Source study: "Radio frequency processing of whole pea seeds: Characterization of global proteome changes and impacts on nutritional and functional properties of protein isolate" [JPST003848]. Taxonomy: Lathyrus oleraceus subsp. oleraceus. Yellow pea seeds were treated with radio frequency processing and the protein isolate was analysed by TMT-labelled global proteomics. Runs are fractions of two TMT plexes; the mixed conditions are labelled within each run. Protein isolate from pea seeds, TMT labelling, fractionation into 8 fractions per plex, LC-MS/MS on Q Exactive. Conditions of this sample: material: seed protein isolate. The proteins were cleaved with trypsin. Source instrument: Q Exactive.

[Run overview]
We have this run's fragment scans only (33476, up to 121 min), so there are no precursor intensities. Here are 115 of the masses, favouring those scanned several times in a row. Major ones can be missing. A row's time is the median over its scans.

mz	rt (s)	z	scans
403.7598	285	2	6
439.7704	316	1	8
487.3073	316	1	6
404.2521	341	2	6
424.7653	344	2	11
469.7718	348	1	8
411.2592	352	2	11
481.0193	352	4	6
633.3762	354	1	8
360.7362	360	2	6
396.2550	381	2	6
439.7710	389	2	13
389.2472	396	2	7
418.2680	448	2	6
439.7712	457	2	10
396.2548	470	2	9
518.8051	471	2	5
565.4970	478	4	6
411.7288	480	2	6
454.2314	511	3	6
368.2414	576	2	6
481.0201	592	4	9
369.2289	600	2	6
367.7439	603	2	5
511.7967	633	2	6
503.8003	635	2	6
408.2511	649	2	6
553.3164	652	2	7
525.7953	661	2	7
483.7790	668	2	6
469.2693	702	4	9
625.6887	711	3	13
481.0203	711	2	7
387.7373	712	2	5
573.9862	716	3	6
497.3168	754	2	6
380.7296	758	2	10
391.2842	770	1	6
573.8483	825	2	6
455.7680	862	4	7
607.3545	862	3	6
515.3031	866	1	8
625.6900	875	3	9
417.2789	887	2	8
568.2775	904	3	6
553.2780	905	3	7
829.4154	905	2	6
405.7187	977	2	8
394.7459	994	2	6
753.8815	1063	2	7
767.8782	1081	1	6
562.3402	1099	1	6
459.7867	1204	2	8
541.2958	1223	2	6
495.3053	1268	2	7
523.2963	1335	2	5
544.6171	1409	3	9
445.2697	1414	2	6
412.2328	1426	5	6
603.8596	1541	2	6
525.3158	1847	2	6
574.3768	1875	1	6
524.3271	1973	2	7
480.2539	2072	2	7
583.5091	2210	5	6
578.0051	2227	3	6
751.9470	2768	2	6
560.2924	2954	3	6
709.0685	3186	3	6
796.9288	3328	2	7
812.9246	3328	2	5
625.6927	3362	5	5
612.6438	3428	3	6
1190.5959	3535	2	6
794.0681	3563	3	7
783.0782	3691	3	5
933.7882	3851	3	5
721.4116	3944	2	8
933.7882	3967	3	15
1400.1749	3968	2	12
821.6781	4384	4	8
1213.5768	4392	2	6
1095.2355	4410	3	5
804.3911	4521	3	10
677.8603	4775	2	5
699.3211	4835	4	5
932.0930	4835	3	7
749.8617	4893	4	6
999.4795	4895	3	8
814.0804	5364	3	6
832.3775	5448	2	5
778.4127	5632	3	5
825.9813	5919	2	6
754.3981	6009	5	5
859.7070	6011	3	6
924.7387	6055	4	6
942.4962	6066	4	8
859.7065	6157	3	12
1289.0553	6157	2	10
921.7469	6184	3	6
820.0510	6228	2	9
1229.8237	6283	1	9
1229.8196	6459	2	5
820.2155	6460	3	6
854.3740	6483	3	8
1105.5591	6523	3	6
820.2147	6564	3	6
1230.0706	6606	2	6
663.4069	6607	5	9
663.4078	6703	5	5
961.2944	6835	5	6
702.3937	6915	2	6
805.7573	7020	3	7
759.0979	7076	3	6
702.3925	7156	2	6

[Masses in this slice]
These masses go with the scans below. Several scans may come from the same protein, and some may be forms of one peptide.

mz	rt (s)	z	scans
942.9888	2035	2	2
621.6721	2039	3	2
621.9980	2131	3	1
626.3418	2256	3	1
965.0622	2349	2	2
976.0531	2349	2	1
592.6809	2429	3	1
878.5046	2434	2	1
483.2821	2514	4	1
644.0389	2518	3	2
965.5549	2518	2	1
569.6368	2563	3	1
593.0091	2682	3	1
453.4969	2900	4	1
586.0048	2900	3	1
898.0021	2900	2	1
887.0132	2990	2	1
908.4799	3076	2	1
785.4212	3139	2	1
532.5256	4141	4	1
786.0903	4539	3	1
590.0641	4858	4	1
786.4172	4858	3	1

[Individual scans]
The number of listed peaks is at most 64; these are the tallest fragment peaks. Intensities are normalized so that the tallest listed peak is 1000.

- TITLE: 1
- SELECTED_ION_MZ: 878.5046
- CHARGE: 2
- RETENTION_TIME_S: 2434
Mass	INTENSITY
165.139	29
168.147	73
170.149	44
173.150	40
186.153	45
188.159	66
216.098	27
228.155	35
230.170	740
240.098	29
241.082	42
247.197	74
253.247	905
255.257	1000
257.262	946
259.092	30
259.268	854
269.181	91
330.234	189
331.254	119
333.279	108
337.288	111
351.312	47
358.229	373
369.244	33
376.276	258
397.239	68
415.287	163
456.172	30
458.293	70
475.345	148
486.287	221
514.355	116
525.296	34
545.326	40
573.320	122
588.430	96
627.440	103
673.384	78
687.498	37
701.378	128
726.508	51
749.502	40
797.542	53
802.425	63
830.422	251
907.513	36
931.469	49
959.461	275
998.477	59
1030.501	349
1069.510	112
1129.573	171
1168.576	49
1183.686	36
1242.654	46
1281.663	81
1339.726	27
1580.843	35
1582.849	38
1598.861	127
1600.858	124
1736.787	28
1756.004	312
ID: (+229.16)-QEIN(-17.03)EENVIVK(+229.16)
Certainty: 20%
Next best: (+229.16)-QEINEEN(-17.03)VIVK(+229.16) (15%)
Source protein: Vicilin 47k (vc-2, D3VNE0), if the peptide is right
Labelled peaks under the best match:
y1 +K(+229.16) 376.276
y2 +V 475.345
y3 +I 588.430
y4 +V 687.498
b1 +(+229.16)-Q 358.229
b7 1069.510
b8 +V 1168.576
b9 +I 1281.663
a1 330.234
precursor 1756.004
tag ion 230.170

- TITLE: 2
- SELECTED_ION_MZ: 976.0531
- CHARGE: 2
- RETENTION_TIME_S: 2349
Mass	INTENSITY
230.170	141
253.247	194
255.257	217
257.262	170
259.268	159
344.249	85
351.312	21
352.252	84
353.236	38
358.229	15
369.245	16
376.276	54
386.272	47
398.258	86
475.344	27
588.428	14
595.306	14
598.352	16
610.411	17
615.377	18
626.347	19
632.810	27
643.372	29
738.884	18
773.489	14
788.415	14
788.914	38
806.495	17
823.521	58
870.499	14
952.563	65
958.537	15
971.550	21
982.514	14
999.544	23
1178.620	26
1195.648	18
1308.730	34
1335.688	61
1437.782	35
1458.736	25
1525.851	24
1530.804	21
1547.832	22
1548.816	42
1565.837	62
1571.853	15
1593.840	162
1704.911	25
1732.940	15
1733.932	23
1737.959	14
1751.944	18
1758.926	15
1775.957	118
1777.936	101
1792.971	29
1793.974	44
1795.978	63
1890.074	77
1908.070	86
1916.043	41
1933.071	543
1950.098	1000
ID: (+229.16)-RQEINEENVIVK(+229.16) with a sodium ion in place of a proton (+21.982 Da); the site is not settled
Certainty: 40%
Next best: none in contention
Source protein: Vicilin 47k (vc-2, D3VNE0), if the peptide is right
Labelled peaks:
y1 +K(+229.16) 376.276
y2 +V 475.344
y3 +I 588.428
y6 +E(+21.98)NV 952.563
y8 +NE 1195.648
y9 +I 1308.730
y10 +E 1437.782
y11 +Q 1565.837
b1 +(+229.16)-R 386.272
b3 +QE 643.372
b5 +IN 870.499
b6 +E 999.544
b8^2 +E(+21.98)N 632.810
b10^2 +VI 738.884
b11^2 +V 788.415
y8-17 1178.620
y11-18 1547.832
y11-17 1548.816
b3-17 626.347
b6-17 982.514
a3 615.377
a6 971.550
tag ion 230.170

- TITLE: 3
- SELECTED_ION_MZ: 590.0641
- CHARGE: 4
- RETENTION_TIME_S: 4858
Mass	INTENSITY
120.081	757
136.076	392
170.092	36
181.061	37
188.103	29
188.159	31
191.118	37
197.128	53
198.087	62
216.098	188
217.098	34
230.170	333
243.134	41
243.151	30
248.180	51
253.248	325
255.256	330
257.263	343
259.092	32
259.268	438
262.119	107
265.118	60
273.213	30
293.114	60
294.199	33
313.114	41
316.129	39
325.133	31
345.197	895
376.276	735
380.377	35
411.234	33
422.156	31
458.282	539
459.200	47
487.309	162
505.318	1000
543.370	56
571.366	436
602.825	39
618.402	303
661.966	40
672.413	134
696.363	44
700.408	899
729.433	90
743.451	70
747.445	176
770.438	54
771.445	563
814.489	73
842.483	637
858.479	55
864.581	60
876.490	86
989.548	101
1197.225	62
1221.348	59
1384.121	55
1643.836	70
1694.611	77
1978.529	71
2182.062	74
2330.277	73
ID: (+229.16)-N(+0.98)ILEAAFNTNYEEIEK(+229.16)
Certainty: 99%
Next best: none in contention
Source protein: Vicilin 47k (vc-2, D3VNE0)
Labelled peaks:
y1 +K(+229.16) 376.276
y2 +E 505.318
y3 +I 618.402
y4 +E 747.445
y5 +E 876.490
b1 +(+229.16)-N(+0.98) 345.197
b2 +I 458.282
b3 +L 571.366
b4 +E 700.408
b5 +A 771.445
b6 +A 842.483
b7 +F 989.548
y2-18 487.309
y4-18 729.433
y5-18 858.479
a3 543.370
a4 672.413
a5 743.451
a6 814.489
int(NT-28) 188.103
int(NT-18) 198.087
int(NT) 216.098
int(LE) 243.134
int(EE) 259.092
int(FN) 262.119
int(YE-28) 265.118
int(YE) 293.114
int(YEE) 422.156
immonium F 120.081
immonium Y 136.076
tag ion 230.170

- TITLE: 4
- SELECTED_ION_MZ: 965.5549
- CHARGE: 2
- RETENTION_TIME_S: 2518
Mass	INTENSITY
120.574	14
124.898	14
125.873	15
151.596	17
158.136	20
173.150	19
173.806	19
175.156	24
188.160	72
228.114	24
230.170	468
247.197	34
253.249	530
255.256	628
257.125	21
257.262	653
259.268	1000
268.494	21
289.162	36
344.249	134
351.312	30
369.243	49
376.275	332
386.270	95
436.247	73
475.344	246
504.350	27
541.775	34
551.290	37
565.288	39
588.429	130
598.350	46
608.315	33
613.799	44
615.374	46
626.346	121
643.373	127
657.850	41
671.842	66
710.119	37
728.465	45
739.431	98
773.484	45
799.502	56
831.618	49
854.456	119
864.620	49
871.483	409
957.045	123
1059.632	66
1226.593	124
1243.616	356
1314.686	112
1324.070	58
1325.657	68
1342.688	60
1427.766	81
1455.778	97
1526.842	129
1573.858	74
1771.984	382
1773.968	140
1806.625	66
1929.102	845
ID: (+229.16)-RQEIN(+0.98)EENVIVK(+229.16)
Certainty: 98%
Next best: none in contention
Source protein: Vicilin 47k (vc-2, D3VNE0)
Labelled peaks:
y1 +K(+229.16) 376.275
y2 +V 475.344
y3 +I 588.429
y7 1059.632
b1 +(+229.16)-R 386.270
b3 +QE 643.373
b5 +IN(+0.98) 871.483
b7^2 +EE 565.288
b8 +N 1243.616
b9 +V 1342.688
b9^2 671.842
b10 +I 1455.778
y11-18 1526.842
b3-17 626.346
b4-17 739.431
b5-17 854.456
b8-17 1226.593
b8-17^2 613.799
b9-17 1325.657
a3 615.374
a9 1314.686
a10 1427.766
precursor-17^2 957.045
tag ion 230.170

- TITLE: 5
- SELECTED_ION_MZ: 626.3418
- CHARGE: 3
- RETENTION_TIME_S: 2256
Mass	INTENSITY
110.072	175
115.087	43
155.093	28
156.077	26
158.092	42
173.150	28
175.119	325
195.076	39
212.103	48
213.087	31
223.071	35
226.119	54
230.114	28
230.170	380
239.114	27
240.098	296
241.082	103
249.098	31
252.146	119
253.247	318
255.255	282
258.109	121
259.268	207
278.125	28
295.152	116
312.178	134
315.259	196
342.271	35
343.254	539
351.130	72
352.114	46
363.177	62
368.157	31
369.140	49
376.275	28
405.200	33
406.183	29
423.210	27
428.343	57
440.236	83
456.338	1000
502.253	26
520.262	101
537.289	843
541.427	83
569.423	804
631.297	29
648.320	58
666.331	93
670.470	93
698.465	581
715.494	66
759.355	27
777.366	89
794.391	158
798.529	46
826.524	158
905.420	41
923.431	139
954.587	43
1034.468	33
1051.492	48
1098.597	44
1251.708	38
ID: no confident match

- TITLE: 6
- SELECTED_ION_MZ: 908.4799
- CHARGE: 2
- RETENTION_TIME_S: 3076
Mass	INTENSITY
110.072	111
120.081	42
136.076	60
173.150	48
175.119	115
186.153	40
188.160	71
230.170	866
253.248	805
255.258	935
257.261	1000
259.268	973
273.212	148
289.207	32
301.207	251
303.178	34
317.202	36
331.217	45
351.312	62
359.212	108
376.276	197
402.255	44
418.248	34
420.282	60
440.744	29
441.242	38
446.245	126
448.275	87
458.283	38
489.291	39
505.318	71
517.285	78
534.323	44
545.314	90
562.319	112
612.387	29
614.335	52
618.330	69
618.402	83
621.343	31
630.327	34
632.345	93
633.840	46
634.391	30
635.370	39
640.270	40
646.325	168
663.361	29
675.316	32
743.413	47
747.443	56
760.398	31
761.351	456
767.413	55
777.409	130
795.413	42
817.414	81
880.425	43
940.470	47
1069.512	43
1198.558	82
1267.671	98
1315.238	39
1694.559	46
Compared with scan 3, this peptide measures about 541.28 Da lighter. The peaks in common include scan 3's y1, y2, y3 and y4. Shifted by that mass: that scan's b6 to 301.207 (b1 here), b7 to 448.275 (b2 here).
ID: (+229.16)-AFNTNYEEIEK(+229.16)
Certainty: 99%
Next best: none in contention
Source protein: Vicilin 47k (vc-2, D3VNE0)
Labelled peaks:
y1 +K(+229.16) 376.276
y2 +E 505.318
y3 +I 618.402
y4 +E 747.443
b1 +(+229.16)-A 301.207
b2 +F 448.275
b3 +N 562.319
b4 +T 663.361
b5 +N 777.409
b6 +Y 940.470
b7 +E 1069.512
b8 +E 1198.558
a1 273.212
a2 420.282
a3 534.323
a4 635.370
immonium F 120.081
immonium Y 136.076
tag ion 230.170

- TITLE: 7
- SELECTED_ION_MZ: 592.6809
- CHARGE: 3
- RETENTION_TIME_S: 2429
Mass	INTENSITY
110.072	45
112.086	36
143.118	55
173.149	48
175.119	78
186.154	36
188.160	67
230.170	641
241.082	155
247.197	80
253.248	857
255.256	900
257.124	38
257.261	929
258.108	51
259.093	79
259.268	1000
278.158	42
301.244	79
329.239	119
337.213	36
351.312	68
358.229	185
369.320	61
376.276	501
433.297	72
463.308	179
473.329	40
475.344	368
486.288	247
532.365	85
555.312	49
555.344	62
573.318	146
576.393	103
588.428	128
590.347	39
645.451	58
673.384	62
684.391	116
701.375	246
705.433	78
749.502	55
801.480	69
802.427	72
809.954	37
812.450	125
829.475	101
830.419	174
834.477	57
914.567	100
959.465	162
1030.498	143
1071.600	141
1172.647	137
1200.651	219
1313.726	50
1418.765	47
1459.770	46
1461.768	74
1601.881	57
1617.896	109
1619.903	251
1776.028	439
ID: (+229.16)-VSREQIEELSK(+229.16)
Certainty: 99%
Next best: none in contention
Source protein: Vicilin 47k (vc-2, D3VNE0)
Labelled peaks:
y1 +K(+229.16) 376.276
y2 +S 463.308
y3 +L 576.393
y4 +E 705.433
y5 +E 834.477
b1 +(+229.16)-V 329.239
b5 829.475
b7 +IE 1071.600
b8 +E 1200.651
b9 +L 1313.726
b3-17 555.344
b4-17 684.391
b5-17 812.450
a1 301.244
a5 801.480
a8 1172.647
precursor 1776.028
immonium R-17 112.086
tag ion 230.170

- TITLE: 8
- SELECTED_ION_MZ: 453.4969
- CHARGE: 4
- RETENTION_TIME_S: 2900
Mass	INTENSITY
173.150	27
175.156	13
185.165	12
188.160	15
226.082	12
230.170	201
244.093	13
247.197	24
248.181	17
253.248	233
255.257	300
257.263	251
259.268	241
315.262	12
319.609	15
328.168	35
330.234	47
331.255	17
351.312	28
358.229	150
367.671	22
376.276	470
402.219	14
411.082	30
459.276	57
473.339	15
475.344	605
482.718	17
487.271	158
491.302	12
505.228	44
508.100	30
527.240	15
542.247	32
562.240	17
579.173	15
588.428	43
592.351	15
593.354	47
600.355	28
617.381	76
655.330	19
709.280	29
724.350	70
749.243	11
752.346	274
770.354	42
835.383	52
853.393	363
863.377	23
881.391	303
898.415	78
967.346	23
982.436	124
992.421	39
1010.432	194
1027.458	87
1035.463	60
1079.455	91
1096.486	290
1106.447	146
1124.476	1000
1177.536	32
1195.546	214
Relative to scan 4, this peptide measures about 119.14 Da lighter. The peaks in common include scan 4's y1, y2 and y3. Shifted by that mass: that scan's b8 to 1124.476 (b7 here).
ID: (+229.16)-QEINEENVIVK(+229.16) plus a calcium ion in place of two protons (+37.947 Da), site not determined
Certainty: 90%
Next best: none in contention
Source protein: Vicilin 47k (vc-2, D3VNE0)
Labelled peaks:
y1 +K(+229.16) 376.276
y2 +V 475.344
y3 +I 588.428
b1 +(+229.16)-Q 358.229
b2 +E 487.271
b3 +I 600.355
b5 +NE(+37.95) 881.391
b6 +E 1010.432
b7 +N 1124.476
b5-18 863.377
b6-18 992.421
a1 330.234
a2 459.276
a5 853.393
a6 982.436
a7 1096.486
int(EN-18) 226.082
int(EN) 244.093
int(NE(+37.95)E) 411.082
tag ion 230.170

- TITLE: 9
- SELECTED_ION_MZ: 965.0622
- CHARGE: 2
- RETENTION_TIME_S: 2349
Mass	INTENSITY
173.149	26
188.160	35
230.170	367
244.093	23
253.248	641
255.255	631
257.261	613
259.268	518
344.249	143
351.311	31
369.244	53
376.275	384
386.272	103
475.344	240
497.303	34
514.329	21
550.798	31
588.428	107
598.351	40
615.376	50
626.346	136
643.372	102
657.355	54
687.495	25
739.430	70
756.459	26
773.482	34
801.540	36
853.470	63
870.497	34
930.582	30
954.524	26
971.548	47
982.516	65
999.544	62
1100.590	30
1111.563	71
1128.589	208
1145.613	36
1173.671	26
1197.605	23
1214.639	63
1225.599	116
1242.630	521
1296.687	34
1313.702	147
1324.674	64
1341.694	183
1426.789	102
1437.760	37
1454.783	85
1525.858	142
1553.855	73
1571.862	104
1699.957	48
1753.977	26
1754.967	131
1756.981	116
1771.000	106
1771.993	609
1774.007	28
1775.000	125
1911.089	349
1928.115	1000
Relative to scan 4, the neutral mass is about 0.99 Da lighter. Recurring here: that scan's b1, b3, y1, y2 and y3. Moved by the same mass: that scan's b5 to 870.497, b8 to 1242.630, b9 to 1341.694, b10 to 1454.783.
ID: (+229.16)-RQEINEENVIVK(+229.16)
Certainty: 99%
Next best: none in contention
Source protein: Vicilin 47k (vc-2, D3VNE0)
Labelled peaks:
y1 +K(+229.16) 376.275
y2 +V 475.344
y3 +I 588.428
y4 +V 687.495
y5 +N 801.540
y6 +E 930.582
y8 +NE 1173.671
b1 +(+229.16)-R 386.272
b2 +Q 514.329
b3 +E 643.372
b4 +I 756.459
b5 +N 870.497
b6 +E 999.544
b7 +E 1128.589
b8 +N 1242.630
b9 +V 1341.694
b10 +I 1454.783
b11 +V 1553.855
b2-17 497.303
b3-17 626.346
b4-17 739.430
b5-17 853.470
b6-17 982.516
b7-17 1111.563
b8-17 1225.599
b9-17 1324.674
b10-17 1437.760
a3 615.376
a6 971.548
a7 1100.590
a8 1214.639
a9 1313.702
a10 1426.789
a11 1525.858
tag ion 230.170

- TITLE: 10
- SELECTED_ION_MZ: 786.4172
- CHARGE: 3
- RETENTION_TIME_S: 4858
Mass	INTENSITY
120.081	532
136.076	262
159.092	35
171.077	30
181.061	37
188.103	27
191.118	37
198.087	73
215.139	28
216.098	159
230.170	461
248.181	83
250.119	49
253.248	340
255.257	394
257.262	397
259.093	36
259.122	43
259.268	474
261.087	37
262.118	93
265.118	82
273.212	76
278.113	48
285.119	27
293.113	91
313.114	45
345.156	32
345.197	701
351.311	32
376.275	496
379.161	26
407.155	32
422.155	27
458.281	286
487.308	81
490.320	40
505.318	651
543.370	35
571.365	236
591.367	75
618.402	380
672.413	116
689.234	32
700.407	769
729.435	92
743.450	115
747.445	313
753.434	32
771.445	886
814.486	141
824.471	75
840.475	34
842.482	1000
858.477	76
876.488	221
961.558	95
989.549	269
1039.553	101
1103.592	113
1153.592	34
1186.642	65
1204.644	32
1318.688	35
The same neutral mass as scan 3, in a different charge state and at about the same time. Shared peaks include that scan's b5, b6, b7, y1, y2, y3, y4 and y5.
ID: (+229.16)-N(+0.98)ILEAAFNTNYEEIEK(+229.16)
Certainty: 99%
Next best: none in contention
Source protein: Vicilin 47k (vc-2, D3VNE0)
Labelled peaks:
y1 +K(+229.16) 376.275
y2 +E 505.318
y3 +I 618.402
y4 +E 747.445
y5 +E 876.488
y6 +Y 1039.553
y7 +N 1153.592
b1 +(+229.16)-N(+0.98) 345.197
b2 +I 458.281
b3 +L 571.365
b4 +E 700.407
b5 +A 771.445
b6 +A 842.482
b7 +F 989.549
b8 +N 1103.592
b9 +T 1204.644
b10 +N 1318.688
y2-18 487.308
y4-18 729.435
y5-18 858.477
b5-18 753.434
b6-18 824.471
a3 543.370
a4 672.413
a5 743.450
a6 814.486
a7 961.558
int(NT-28) 188.103
int(NT-18) 198.087
int(NT) 216.098
int(NY-28) 250.119
int(EE) 259.093
int(FN) 262.118
int(YE-28) 265.118
int(NY) 278.113
int(YE) 293.113
int(TNY) 379.161
int(NYE) 407.155
int(YEE) 422.155
immonium F 120.081
immonium Y 136.076
tag ion 230.170

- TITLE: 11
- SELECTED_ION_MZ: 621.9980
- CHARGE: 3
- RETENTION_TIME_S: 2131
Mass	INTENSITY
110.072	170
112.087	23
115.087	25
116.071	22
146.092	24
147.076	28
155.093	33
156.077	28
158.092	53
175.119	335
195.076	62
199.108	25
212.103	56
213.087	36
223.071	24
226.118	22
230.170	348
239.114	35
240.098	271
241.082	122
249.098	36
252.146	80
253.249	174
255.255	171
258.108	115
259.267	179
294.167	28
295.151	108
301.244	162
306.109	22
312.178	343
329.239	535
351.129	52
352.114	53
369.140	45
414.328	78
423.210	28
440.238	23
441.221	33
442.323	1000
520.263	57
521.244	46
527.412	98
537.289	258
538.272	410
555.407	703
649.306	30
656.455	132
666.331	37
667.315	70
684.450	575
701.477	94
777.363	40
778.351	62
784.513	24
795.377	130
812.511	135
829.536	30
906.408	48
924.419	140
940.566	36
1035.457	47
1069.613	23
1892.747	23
ID: (+229.16)-VLLEQQEQEPQ(+0.98)HR
Certainty: 90%
Next best: none in contention
Source protein: Vicilin 47k (vc-2, D3VNE0)
Labelled peaks:
y1 +R 175.119
y2 +H 312.178
y3 +Q(+0.98) 441.221
y4 +P 538.272
y5 +E 667.315
y6 +Q 795.377
y7 +E 924.419
b1 +(+229.16)-V 329.239
b2 +L 442.323
b3 +L 555.407
b4 +E 684.450
b5 +Q 812.511
b6 +Q 940.566
b7 +E 1069.613
y1-17 158.092
y2-18 294.167
y2-17 295.151
y3-18 423.210
y4-18 520.263
y4-17 521.244
y5-18 649.306
y6-18 777.363
y6-17 778.351
y7-18 906.408
y8-17 1035.457
a1 301.244
a2 414.328
a3 527.412
a4 656.455
a5 784.513
int(EQ-18) 240.098
int(EQ) 258.108
immonium H 110.072
immonium R-17 112.087
tag ion 230.170

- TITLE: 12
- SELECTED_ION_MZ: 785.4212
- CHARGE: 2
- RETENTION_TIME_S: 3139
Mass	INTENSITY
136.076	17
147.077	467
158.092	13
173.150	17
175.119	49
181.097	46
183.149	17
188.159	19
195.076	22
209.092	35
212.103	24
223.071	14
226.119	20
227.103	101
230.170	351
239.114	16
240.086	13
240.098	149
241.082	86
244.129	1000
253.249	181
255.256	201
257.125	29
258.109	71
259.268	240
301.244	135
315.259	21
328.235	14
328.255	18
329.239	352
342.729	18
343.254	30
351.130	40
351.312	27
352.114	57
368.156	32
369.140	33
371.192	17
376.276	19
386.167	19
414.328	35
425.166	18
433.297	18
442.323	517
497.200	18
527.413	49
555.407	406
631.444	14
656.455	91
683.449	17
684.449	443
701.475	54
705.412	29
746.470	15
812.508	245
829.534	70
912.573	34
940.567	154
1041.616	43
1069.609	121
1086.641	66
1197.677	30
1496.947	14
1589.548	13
Relative to scan 11, this peptide measures about 294.14 Da lighter. The peaks in common include scan 11's b1, b2, b3, b4, b5, b6 and b7. Moved by the same mass: scan 11's y3 to 147.077 (y1 here), y4 to 244.129 (y2 here).
ID: (+229.16)-VLLEQQEQEPQ
Certainty: 99%
Next best: none in contention
Source protein: Vicilin 47k (vc-2, D3VNE0)
Labelled peaks:
y1 +Q 147.077
y2 +P 244.129
b1 +(+229.16)-V 329.239
b2 +L 442.323
b3 +L 555.407
b4 +E 684.449
b5 +Q 812.508
b6 +Q 940.567
b7 +E 1069.609
b8 +Q 1197.677
y2-18 226.119
y2-17 227.103
a1 301.244
a2 414.328
a3 527.413
a4 656.455
a6 912.573
a7 1041.616
int(EQ-18) 240.098
int(QQ) 257.125
int(EQ) 258.109
int(EQQ-18) 368.156
int(LEQ) 371.192
int(EQQ) 386.167
tag ion 230.170

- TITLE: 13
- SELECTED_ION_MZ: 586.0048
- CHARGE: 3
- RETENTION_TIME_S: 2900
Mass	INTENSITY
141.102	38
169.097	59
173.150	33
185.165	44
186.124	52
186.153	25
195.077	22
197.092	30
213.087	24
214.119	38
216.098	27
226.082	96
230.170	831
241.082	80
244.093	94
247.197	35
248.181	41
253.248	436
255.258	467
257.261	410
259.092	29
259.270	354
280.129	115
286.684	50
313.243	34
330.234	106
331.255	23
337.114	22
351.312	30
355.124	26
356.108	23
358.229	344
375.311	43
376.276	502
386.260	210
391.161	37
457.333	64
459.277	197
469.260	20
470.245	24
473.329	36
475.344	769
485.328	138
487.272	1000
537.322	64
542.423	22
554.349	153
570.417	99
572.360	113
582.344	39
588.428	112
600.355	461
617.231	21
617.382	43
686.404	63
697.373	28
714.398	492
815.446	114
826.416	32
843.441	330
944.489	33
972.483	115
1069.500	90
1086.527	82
ID: no peptide assigned

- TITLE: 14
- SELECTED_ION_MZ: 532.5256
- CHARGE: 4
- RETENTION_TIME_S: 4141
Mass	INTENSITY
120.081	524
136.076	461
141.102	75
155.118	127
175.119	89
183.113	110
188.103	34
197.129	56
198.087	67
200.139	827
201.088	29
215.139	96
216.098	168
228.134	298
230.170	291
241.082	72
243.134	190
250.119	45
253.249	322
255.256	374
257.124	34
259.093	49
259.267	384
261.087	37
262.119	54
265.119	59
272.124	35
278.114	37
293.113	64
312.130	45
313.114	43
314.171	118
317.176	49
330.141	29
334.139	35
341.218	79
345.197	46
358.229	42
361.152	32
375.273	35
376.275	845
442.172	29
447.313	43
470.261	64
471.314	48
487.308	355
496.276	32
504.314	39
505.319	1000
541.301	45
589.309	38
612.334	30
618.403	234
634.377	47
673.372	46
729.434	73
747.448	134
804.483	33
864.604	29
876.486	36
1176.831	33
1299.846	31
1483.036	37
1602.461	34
Relative to scan 3, the neutral mass is about 230.15 Da lighter. Recurring here: scan 3's y1, y2, y3, y4 and y5. Shifted by that mass: that scan's b2 to 228.134, b3 to 341.218, b4 to 470.261, b5 to 541.301, b6 to 612.334.
ID: NILEAAFNTNYEEIEK(+229.16)
Certainty: 99%
Next best: none in contention
Source protein: Vicilin 47k (vc-2, D3VNE0)
Labelled peaks:
y1 +K(+229.16) 376.275
y2 +E 505.319
y3 +I 618.403
y4 +E 747.448
y5 +E 876.486
b2 +NI 228.134
b3 +L 341.218
b4 +E 470.261
b5 +A 541.301
b6 +A 612.334
y2-18 487.308
y4-18 729.434
a2 200.139
int(NT-28) 188.103
int(NT-18) 198.087
int(EA) 201.088
int(LE-28) 215.139
int(NT) 216.098
int(EE-18) 241.082
int(LE) 243.134
int(NY-28) 250.119
int(EE) 259.093
int(FN) 262.119
int(YE-28) 265.119
int(EAA) 272.124
int(NY) 278.114
int(YE) 293.113
int(NTN-18) 312.130
int(LEA) 314.171
int(NTN) 330.141
immonium F 120.081
immonium Y 136.076
tag ion 230.170

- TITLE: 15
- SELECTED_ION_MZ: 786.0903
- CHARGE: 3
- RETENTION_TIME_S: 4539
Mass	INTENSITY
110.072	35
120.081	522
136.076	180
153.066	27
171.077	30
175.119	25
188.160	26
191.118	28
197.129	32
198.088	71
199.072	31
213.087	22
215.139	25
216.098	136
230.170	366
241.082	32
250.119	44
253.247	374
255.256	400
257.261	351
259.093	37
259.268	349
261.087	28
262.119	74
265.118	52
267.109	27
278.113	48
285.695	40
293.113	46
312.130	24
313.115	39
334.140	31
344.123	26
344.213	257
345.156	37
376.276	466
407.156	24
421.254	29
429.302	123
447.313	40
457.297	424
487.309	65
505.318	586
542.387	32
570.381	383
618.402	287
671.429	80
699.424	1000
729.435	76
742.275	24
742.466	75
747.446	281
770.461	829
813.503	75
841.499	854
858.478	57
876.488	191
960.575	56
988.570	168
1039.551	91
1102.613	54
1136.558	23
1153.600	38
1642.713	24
Against scan 14, this peptide measures about 229.18 Da heavier. Shared peaks include scan 14's y1, y2, y3, y4 and y5. Moved by the same mass: that scan's b3 to 570.381, b4 to 699.424, b5 to 770.461, b6 to 841.499.
ID: (+229.16)-NILEAAFNTNYEEIEK(+229.16)
Certainty: 99%
Next best: none in contention
Source protein: Vicilin 47k (vc-2, D3VNE0)
Labelled peaks:
y1 +K(+229.16) 376.276
y2 +E 505.318
y3 +I 618.402
y4 +E 747.446
y5 +E 876.488
y6 +Y 1039.551
y7 +N 1153.600
b1 +(+229.16)-N 344.213
b2 +I 457.297
b3 +L 570.381
b4 +E 699.424
b5 +A 770.461
b6 +A 841.499
b7 +F 988.570
b8 +N 1102.613
y2-18 487.309
y4-18 729.435
y5-18 858.478
y7-17 1136.558
a2 429.302
a3 542.387
a4 671.429
a5 742.466
a6 813.503
a7 960.575
int(NT-18) 198.088
int(NT) 216.098
int(EE-18) 241.082
int(NY-28) 250.119
int(EE) 259.093
int(FN) 262.119
int(YE-28) 265.118
int(NY) 278.113
int(YE) 293.113
int(NYE) 407.156
immonium F 120.081
immonium Y 136.076
tag ion 230.170

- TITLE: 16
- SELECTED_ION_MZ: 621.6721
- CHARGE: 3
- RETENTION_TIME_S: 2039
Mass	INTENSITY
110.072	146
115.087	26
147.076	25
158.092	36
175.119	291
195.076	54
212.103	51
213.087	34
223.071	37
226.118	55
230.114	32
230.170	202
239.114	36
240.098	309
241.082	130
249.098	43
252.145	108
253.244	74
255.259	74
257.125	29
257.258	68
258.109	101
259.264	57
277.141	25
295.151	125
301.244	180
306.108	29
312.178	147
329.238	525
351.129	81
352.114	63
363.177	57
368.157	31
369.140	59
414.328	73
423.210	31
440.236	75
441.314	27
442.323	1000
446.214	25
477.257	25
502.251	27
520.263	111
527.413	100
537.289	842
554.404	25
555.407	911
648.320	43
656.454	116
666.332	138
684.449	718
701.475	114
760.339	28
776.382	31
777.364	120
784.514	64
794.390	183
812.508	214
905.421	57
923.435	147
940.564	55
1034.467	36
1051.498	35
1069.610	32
Against scan 11, this peptide measures about 0.98 Da lighter. The peaks in common include that scan's b2, b3, b4, b5, b6, b7, y1 and y2. Shifted by that mass: that scan's y3 to 440.236, y4 to 537.289, y5 to 666.332, y6 to 794.390, y7 to 923.435.
ID: (+229.16)-VLLEQQEQEPQHR
Certainty: 99%
Next best: none in contention
Source protein: Vicilin 47k (vc-2, D3VNE0)
Labelled peaks:
y1 +R 175.119
y2 +H 312.178
y3 +Q 440.236
y4 +P 537.289
y5 +E 666.332
y6 +Q 794.390
y7 +E 923.435
y8 +Q 1051.498
b1 +(+229.16)-V 329.238
b2 +L 442.323
b3 +L 555.407
b4 +E 684.449
b5 +Q 812.508
b6 +Q 940.564
b7 +E 1069.610
y1-17 158.092
y2-17 295.151
y3-17 423.210
y4-17 520.263
y5-18 648.320
y6-18 776.382
y6-17 777.364
y7-18 905.421
y8-17 1034.467
a1 301.244
a2 414.328
a3 527.413
a4 656.454
a5 784.514
int(PQ) 226.118
int(EQ-28) 230.114
int(EQ-18) 240.098
int(QQ) 257.125
int(EQ) 258.109
int(PQH) 363.177
immonium H 110.072
tag ion 230.170

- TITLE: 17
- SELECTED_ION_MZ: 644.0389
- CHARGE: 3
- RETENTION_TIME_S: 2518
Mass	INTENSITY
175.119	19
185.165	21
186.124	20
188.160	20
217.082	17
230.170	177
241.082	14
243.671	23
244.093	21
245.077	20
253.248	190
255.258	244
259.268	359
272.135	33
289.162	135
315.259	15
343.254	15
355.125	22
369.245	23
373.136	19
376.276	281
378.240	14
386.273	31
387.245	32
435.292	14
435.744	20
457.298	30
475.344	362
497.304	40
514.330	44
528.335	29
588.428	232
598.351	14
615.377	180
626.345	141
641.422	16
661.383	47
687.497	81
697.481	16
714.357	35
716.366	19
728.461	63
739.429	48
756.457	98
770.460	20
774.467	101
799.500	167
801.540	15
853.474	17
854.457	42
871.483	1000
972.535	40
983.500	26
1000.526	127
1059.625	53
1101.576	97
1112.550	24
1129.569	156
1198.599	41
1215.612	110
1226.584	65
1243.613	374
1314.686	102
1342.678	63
The same neutral mass as scan 4, at another charge and at about the same time. Shared peaks include scan 4's b1, b5, b8, b9, y1, y2, y3 and y7.
ID: (+229.16)-RQEIN(+0.98)EENVIVK(+229.16)
Certainty: 99%
Next best: none in contention
Source protein: Vicilin 47k (vc-2, D3VNE0)
Labelled peaks:
y1 +K(+229.16) 376.276
y2 +V 475.344
y3 +I 588.428
y4 +V 687.497
y5 +N 801.540
y7 +EE 1059.625
b1 +(+229.16)-R 386.273
b2 +Q 514.330
b4 +EI 756.457
b5 +N(+0.98) 871.483
b6 +E 1000.526
b7 +E 1129.569
b8 +N 1243.613
b9 +V 1342.678
b2-17 497.304
b3-17 626.345
b4-17 739.429
b5-18 853.474
b5-17 854.457
b6-17 983.500
b7-17 1112.550
b8-17 1226.584
a3 615.377
a4 728.461
a6 972.535
a7 1101.576
a8 1215.612
a9 1314.686
int(N(+0.98)E-28) 217.082
int(EN) 244.093
int(N(+0.98)E) 245.077
int(EEN-18) 355.125
int(EEN) 373.136
tag ion 230.170

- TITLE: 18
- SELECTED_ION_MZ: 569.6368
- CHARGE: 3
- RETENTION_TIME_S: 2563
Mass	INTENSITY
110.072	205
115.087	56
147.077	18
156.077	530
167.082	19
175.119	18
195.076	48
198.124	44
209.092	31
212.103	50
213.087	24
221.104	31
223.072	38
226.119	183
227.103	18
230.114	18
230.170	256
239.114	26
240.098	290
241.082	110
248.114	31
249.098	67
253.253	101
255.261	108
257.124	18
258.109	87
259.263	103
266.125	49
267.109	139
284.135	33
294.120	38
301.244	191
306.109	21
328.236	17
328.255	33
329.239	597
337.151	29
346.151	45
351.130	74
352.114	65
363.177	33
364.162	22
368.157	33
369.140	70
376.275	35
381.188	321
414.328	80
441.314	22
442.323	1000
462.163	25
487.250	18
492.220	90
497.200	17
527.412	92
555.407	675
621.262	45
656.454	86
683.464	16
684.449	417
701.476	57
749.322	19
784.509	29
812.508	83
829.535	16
Compared with scan 12, the neutral mass is about 137.06 Da heavier. The peaks in common include scan 12's b1, b2, b3, b4 and b5. Moved by the same mass: scan 12's y1 to 284.135 (y2 here), y2 to 381.188 (y3 here).
ID: (+229.16)-VLLEQQEQEPQH
Certainty: 99%
Next best: none in contention
Source protein: Vicilin 47k (vc-2, D3VNE0)
Labelled peaks:
y1 +H 156.077
y2 +Q 284.135
y3 +P 381.188
b1 +(+229.16)-V 329.239
b2 +L 442.323
b3 +L 555.407
b4 +E 684.449
b5 +Q 812.508
y2-18 266.125
y2-17 267.109
y3-18 363.177
y3-17 364.162
y4-18 492.220
y5-17 621.262
y6-18 749.322
a1 301.244
a2 414.328
a3 527.412
a4 656.454
a5 784.509
int(PQ-28) 198.124
int(EP-18) 209.092
int(PQ) 226.119
int(EP) 227.103
int(EQ-28) 230.114
int(EQ-18) 240.098
int(QQ) 257.124
int(EQ) 258.109
immonium H 110.072
tag ion 230.170

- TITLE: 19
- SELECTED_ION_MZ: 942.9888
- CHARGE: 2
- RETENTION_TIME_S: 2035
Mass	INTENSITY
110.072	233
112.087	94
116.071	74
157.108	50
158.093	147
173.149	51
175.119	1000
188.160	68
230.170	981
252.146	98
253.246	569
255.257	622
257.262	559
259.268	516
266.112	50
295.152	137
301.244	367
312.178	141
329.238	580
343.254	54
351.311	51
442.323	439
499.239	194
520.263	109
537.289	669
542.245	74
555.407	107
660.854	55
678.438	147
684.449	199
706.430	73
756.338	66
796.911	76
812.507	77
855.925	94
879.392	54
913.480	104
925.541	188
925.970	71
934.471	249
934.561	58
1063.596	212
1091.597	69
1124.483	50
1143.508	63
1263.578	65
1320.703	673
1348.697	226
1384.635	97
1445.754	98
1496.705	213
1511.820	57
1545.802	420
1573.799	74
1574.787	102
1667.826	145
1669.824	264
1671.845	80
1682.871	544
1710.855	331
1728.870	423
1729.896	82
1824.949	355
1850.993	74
Compared with scan 16, this peptide measures about 21.97 Da heavier. Shared peaks include scan 16's b1, b2, b3, b4, b5, y1, y2 and y4. Moved by the same mass: scan 16's b7 to 1091.597.
ID: (+229.16)-VLLEQQEQEPQHR + a sodium ion in place of a proton (+21.982 Da) (site open)
Certainty: 90%
Next best: none in contention
Source protein: Vicilin 47k (vc-2, D3VNE0)
Labelled peaks:
y1 +R 175.119
y2 +H 312.178
y4 +PQ 537.289
b1 +(+229.16)-V 329.238
b2 +L 442.323
b3 +L 555.407
b4 +E 684.449
b5 +Q 812.507
b7 +QE(+21.98) 1091.597
b9 +QE 1348.697
b10 +P 1445.754
b11 +Q 1573.799
b12 +H 1710.855
y1-18 157.108
y1-17 158.093
y2-17 295.152
y4-17 520.263
a1 301.244
a7 1063.596
a9 1320.703
a11 1545.802
a12 1682.871
precursor-17^2 934.471
immonium H 110.072
immonium R-17 112.087
tag ion 230.170

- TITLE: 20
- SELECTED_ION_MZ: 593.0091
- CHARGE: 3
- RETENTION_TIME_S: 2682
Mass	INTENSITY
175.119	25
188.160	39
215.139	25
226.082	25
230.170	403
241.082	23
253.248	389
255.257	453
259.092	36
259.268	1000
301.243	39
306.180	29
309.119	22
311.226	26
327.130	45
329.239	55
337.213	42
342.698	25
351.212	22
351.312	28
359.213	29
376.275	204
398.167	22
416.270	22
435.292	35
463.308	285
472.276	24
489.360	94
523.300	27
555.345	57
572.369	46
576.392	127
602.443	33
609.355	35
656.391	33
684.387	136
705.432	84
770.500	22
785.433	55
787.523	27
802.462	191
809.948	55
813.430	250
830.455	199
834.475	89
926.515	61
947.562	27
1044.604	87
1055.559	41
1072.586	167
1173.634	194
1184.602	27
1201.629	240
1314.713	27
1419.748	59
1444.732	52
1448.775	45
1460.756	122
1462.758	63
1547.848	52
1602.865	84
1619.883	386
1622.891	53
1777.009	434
Relative to scan 7, this peptide measures about 0.98 Da heavier. Shared peaks include scan 7's b1, y1, y2, y3, y4 and y5. Moved by the same mass: that scan's b5 to 830.455, b7 to 1072.586, b8 to 1201.629, b9 to 1314.713.
ID: (+229.16)-VSREQ(+0.98)IEELSK(+229.16)
Certainty: 99%
Next best: none in contention
Source protein: Vicilin 47k (vc-2, D3VNE0)
Labelled peaks:
y1 +K(+229.16) 376.275
y2 +S 463.308
y3 +L 576.392
y4 +E 705.432
y5 +E 834.475
y6 +I 947.562
y10 1448.775
b1 +(+229.16)-V 329.239
b2 +S 416.270
b3 +R 572.369
b4^2 +E 351.212
b5 +Q(+0.98) 830.455
b6^2 +I 472.276
b7 +E 1072.586
b8 +E 1201.629
b9 +L 1314.713
b3-17 555.345
b4-17 684.387
b4-17^2 342.698
b5-17 813.430
b6-17 926.515
b7-17 1055.559
b8-17 1184.602
a1 301.243
a5 802.462
a8 1173.634
precursor 1777.009
tag ion 230.170

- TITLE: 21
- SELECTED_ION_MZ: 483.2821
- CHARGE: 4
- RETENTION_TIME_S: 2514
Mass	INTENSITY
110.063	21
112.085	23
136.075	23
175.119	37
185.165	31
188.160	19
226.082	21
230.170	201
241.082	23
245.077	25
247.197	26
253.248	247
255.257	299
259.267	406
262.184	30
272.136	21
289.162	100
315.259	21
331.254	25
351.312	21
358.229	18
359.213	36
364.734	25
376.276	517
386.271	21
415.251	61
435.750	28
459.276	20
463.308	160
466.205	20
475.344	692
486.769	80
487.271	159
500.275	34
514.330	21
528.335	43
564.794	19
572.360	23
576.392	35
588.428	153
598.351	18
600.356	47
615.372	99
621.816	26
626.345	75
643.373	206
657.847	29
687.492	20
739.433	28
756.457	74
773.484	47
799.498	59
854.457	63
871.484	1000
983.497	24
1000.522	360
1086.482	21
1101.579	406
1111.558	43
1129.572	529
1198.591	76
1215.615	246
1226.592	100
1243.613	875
The same neutral mass as scan 4, at another charge and at about the same time. Recurring here: that scan's b1, b3, b5, b8, y1, y2 and y3.
ID: (+229.16)-RQEIN(+0.98)EENVIVK(+229.16)
Certainty: 98%
Next best: none in contention
Source protein: Vicilin 47k (vc-2, D3VNE0)
Labelled peaks:
y1 +K(+229.16) 376.276
y2 +V 475.344
y3 +I 588.428
y4 +V 687.492
b1 +(+229.16)-R 386.271
b2 +Q 514.330
b3 +E 643.373
b4 +I 756.457
b5 +N(+0.98) 871.484
b6 +E 1000.522
b7 +E 1129.572
b8 +N 1243.613
b3-17 626.345
b4-17 739.433
b5-17 854.457
b6-17 983.497
b7-18 1111.558
b8-17 1226.592
a3 615.372
a7 1101.579
a8 1215.615
int(N(+0.98)E) 245.077
tag ion 230.170

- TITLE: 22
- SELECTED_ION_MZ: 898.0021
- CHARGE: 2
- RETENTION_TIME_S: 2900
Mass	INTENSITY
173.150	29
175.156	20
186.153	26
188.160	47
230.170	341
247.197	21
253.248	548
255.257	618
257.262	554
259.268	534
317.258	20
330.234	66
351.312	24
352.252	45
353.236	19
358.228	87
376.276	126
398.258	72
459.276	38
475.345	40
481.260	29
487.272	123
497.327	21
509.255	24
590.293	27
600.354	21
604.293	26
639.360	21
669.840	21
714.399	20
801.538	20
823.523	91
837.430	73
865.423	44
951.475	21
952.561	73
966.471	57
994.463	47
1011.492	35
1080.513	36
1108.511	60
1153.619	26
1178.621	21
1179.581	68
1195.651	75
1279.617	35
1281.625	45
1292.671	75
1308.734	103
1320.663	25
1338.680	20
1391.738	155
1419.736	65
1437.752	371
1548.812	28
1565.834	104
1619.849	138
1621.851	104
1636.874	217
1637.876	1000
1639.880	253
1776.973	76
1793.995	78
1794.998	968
Against scan 8, the neutral mass is about 15.97 Da lighter. Shared peaks include that scan's b1, b2, b3, y1 and y2. Shifted by that mass: that scan's b6 to 994.463, b7 to 1108.511.
ID: (+229.16)-QEINEENVIVK(+229.16) plus a sodium ion in place of a proton (+21.982 Da), site not determined
Certainty: 75%
Next best: none in contention
Source protein: Vicilin 47k (vc-2, D3VNE0), if the peptide is right
Labelled peaks:
y1 +K(+229.16) 376.276
y2 +V 475.345
y5 +NVI 801.538
y6 +E(+21.98) 952.561
y8 +NE 1195.651
y9 +I 1308.734
b1 +(+229.16)-Q 358.228
b2 +E 487.272
b3 +I 600.354
b4 +N 714.399
b6 +EE(+21.98) 994.463
b7 +N 1108.511
b9 +VI 1320.663
b10 +V 1419.736
y8-17 1178.621
a1 330.234
a2 459.276
a6 966.471
a7 1080.513
a9 1292.671
a10 1391.738
precursor 1794.998
tag ion 230.170

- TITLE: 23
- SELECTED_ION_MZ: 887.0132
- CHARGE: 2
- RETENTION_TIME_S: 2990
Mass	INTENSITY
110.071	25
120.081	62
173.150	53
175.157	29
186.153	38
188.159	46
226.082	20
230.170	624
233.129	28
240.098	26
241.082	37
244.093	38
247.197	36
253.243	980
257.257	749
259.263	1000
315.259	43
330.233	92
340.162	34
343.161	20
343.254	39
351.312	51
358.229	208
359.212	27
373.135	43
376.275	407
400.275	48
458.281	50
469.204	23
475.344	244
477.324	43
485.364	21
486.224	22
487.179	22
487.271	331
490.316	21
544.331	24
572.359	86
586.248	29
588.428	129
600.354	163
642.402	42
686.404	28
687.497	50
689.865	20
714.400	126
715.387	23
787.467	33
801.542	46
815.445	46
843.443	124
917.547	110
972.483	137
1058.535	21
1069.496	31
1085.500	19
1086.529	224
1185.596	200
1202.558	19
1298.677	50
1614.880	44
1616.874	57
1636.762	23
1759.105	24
Against scan 8, this peptide measures about 37.95 Da lighter. The peaks in common include that scan's b1, b2, b3, y1, y2 and y3. Shifted by that mass: that scan's b5 to 843.443, b6 to 972.483, b7 to 1086.529.
ID: (+229.16)-QEINEENVIVK(+229.16)
Certainty: 99%
Next best: none in contention
Source protein: Vicilin 47k (vc-2, D3VNE0)
Labelled peaks:
y1 +K(+229.16) 376.275
y2 +V 475.344
y3 +I 588.428
y4 +V 687.497
y5 +N 801.542
b1 +(+229.16)-Q 358.229
b2 +E 487.271
b3 +I 600.354
b4 +N 714.400
b5 +E 843.443
b6 +E 972.483
b7 +N 1086.529
b8 +V 1185.596
b9 +I 1298.677
b7-17 1069.496
a1 330.233
a3 572.359
a4 686.404
a5 815.445
a7 1058.535
int(ENV) 343.161
int(NEE) 373.135
int(NEEN) 487.179
tag ion 230.170

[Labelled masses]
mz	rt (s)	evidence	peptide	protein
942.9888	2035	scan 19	(+229.16)-VLLEQQEQEPQHR with a sodium ion in place of a proton (+21.982 Da) (unlocalised)	vc-2
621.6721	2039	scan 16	(+229.16)-VLLEQQEQEPQHR	vc-2
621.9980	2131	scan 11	(+229.16)-VLLEQQEQEPQ(+0.98)HR	vc-2
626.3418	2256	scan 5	unknown	-
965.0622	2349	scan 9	(+229.16)-RQEINEENVIVK(+229.16)	vc-2
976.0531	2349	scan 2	(+229.16)-RQEINEENVIVK(+229.16) plus a sodium ion in place of a proton (+21.982 Da), site not determined (only a guess)	vc-2, if the peptide is right
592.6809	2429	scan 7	(+229.16)-VSREQIEELSK(+229.16)	vc-2
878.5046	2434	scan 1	(+229.16)-QEIN(-17.03)EENVIVK(+229.16) (only a guess)	vc-2, if the peptide is right
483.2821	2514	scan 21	(+229.16)-RQEIN(+0.98)EENVIVK(+229.16)	vc-2
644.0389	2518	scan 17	(+229.16)-RQEIN(+0.98)EENVIVK(+229.16)	vc-2
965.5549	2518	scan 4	(+229.16)-RQEIN(+0.98)EENVIVK(+229.16)	vc-2
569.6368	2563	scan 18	(+229.16)-VLLEQQEQEPQH	vc-2
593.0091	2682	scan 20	(+229.16)-VSREQ(+0.98)IEELSK(+229.16)	vc-2
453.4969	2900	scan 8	(+229.16)-QEINEENVIVK(+229.16) with a calcium ion in place of two protons (+37.947 Da) (unlocalised)	vc-2
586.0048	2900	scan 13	unknown	-
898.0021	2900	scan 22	(+229.16)-QEINEENVIVK(+229.16) with a sodium ion in place of a proton (+21.982 Da); the site is not settled (uncertain)	vc-2, if the peptide is right
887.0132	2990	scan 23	(+229.16)-QEINEENVIVK(+229.16)	vc-2
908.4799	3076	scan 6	(+229.16)-AFNTNYEEIEK(+229.16)	vc-2
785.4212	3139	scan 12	(+229.16)-VLLEQQEQEPQ	vc-2
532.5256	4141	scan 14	NILEAAFNTNYEEIEK(+229.16)	vc-2
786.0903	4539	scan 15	(+229.16)-NILEAAFNTNYEEIEK(+229.16)	vc-2
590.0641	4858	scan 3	(+229.16)-N(+0.98)ILEAAFNTNYEEIEK(+229.16)	vc-2
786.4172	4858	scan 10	(+229.16)-N(+0.98)ILEAAFNTNYEEIEK(+229.16)	vc-2

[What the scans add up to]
- Scans 3, 4, 6, 7, 8, 9, 10, 11, 12, 14, 15, 16, 17, 18, 19, 20, 21 and 23: 8 peptides of Vicilin 47k (vc-2, D3VNE0). These scans cover residues 180-208 and 214-236 of its 441 residues. Scans 1, 2 and 22 may belong here too.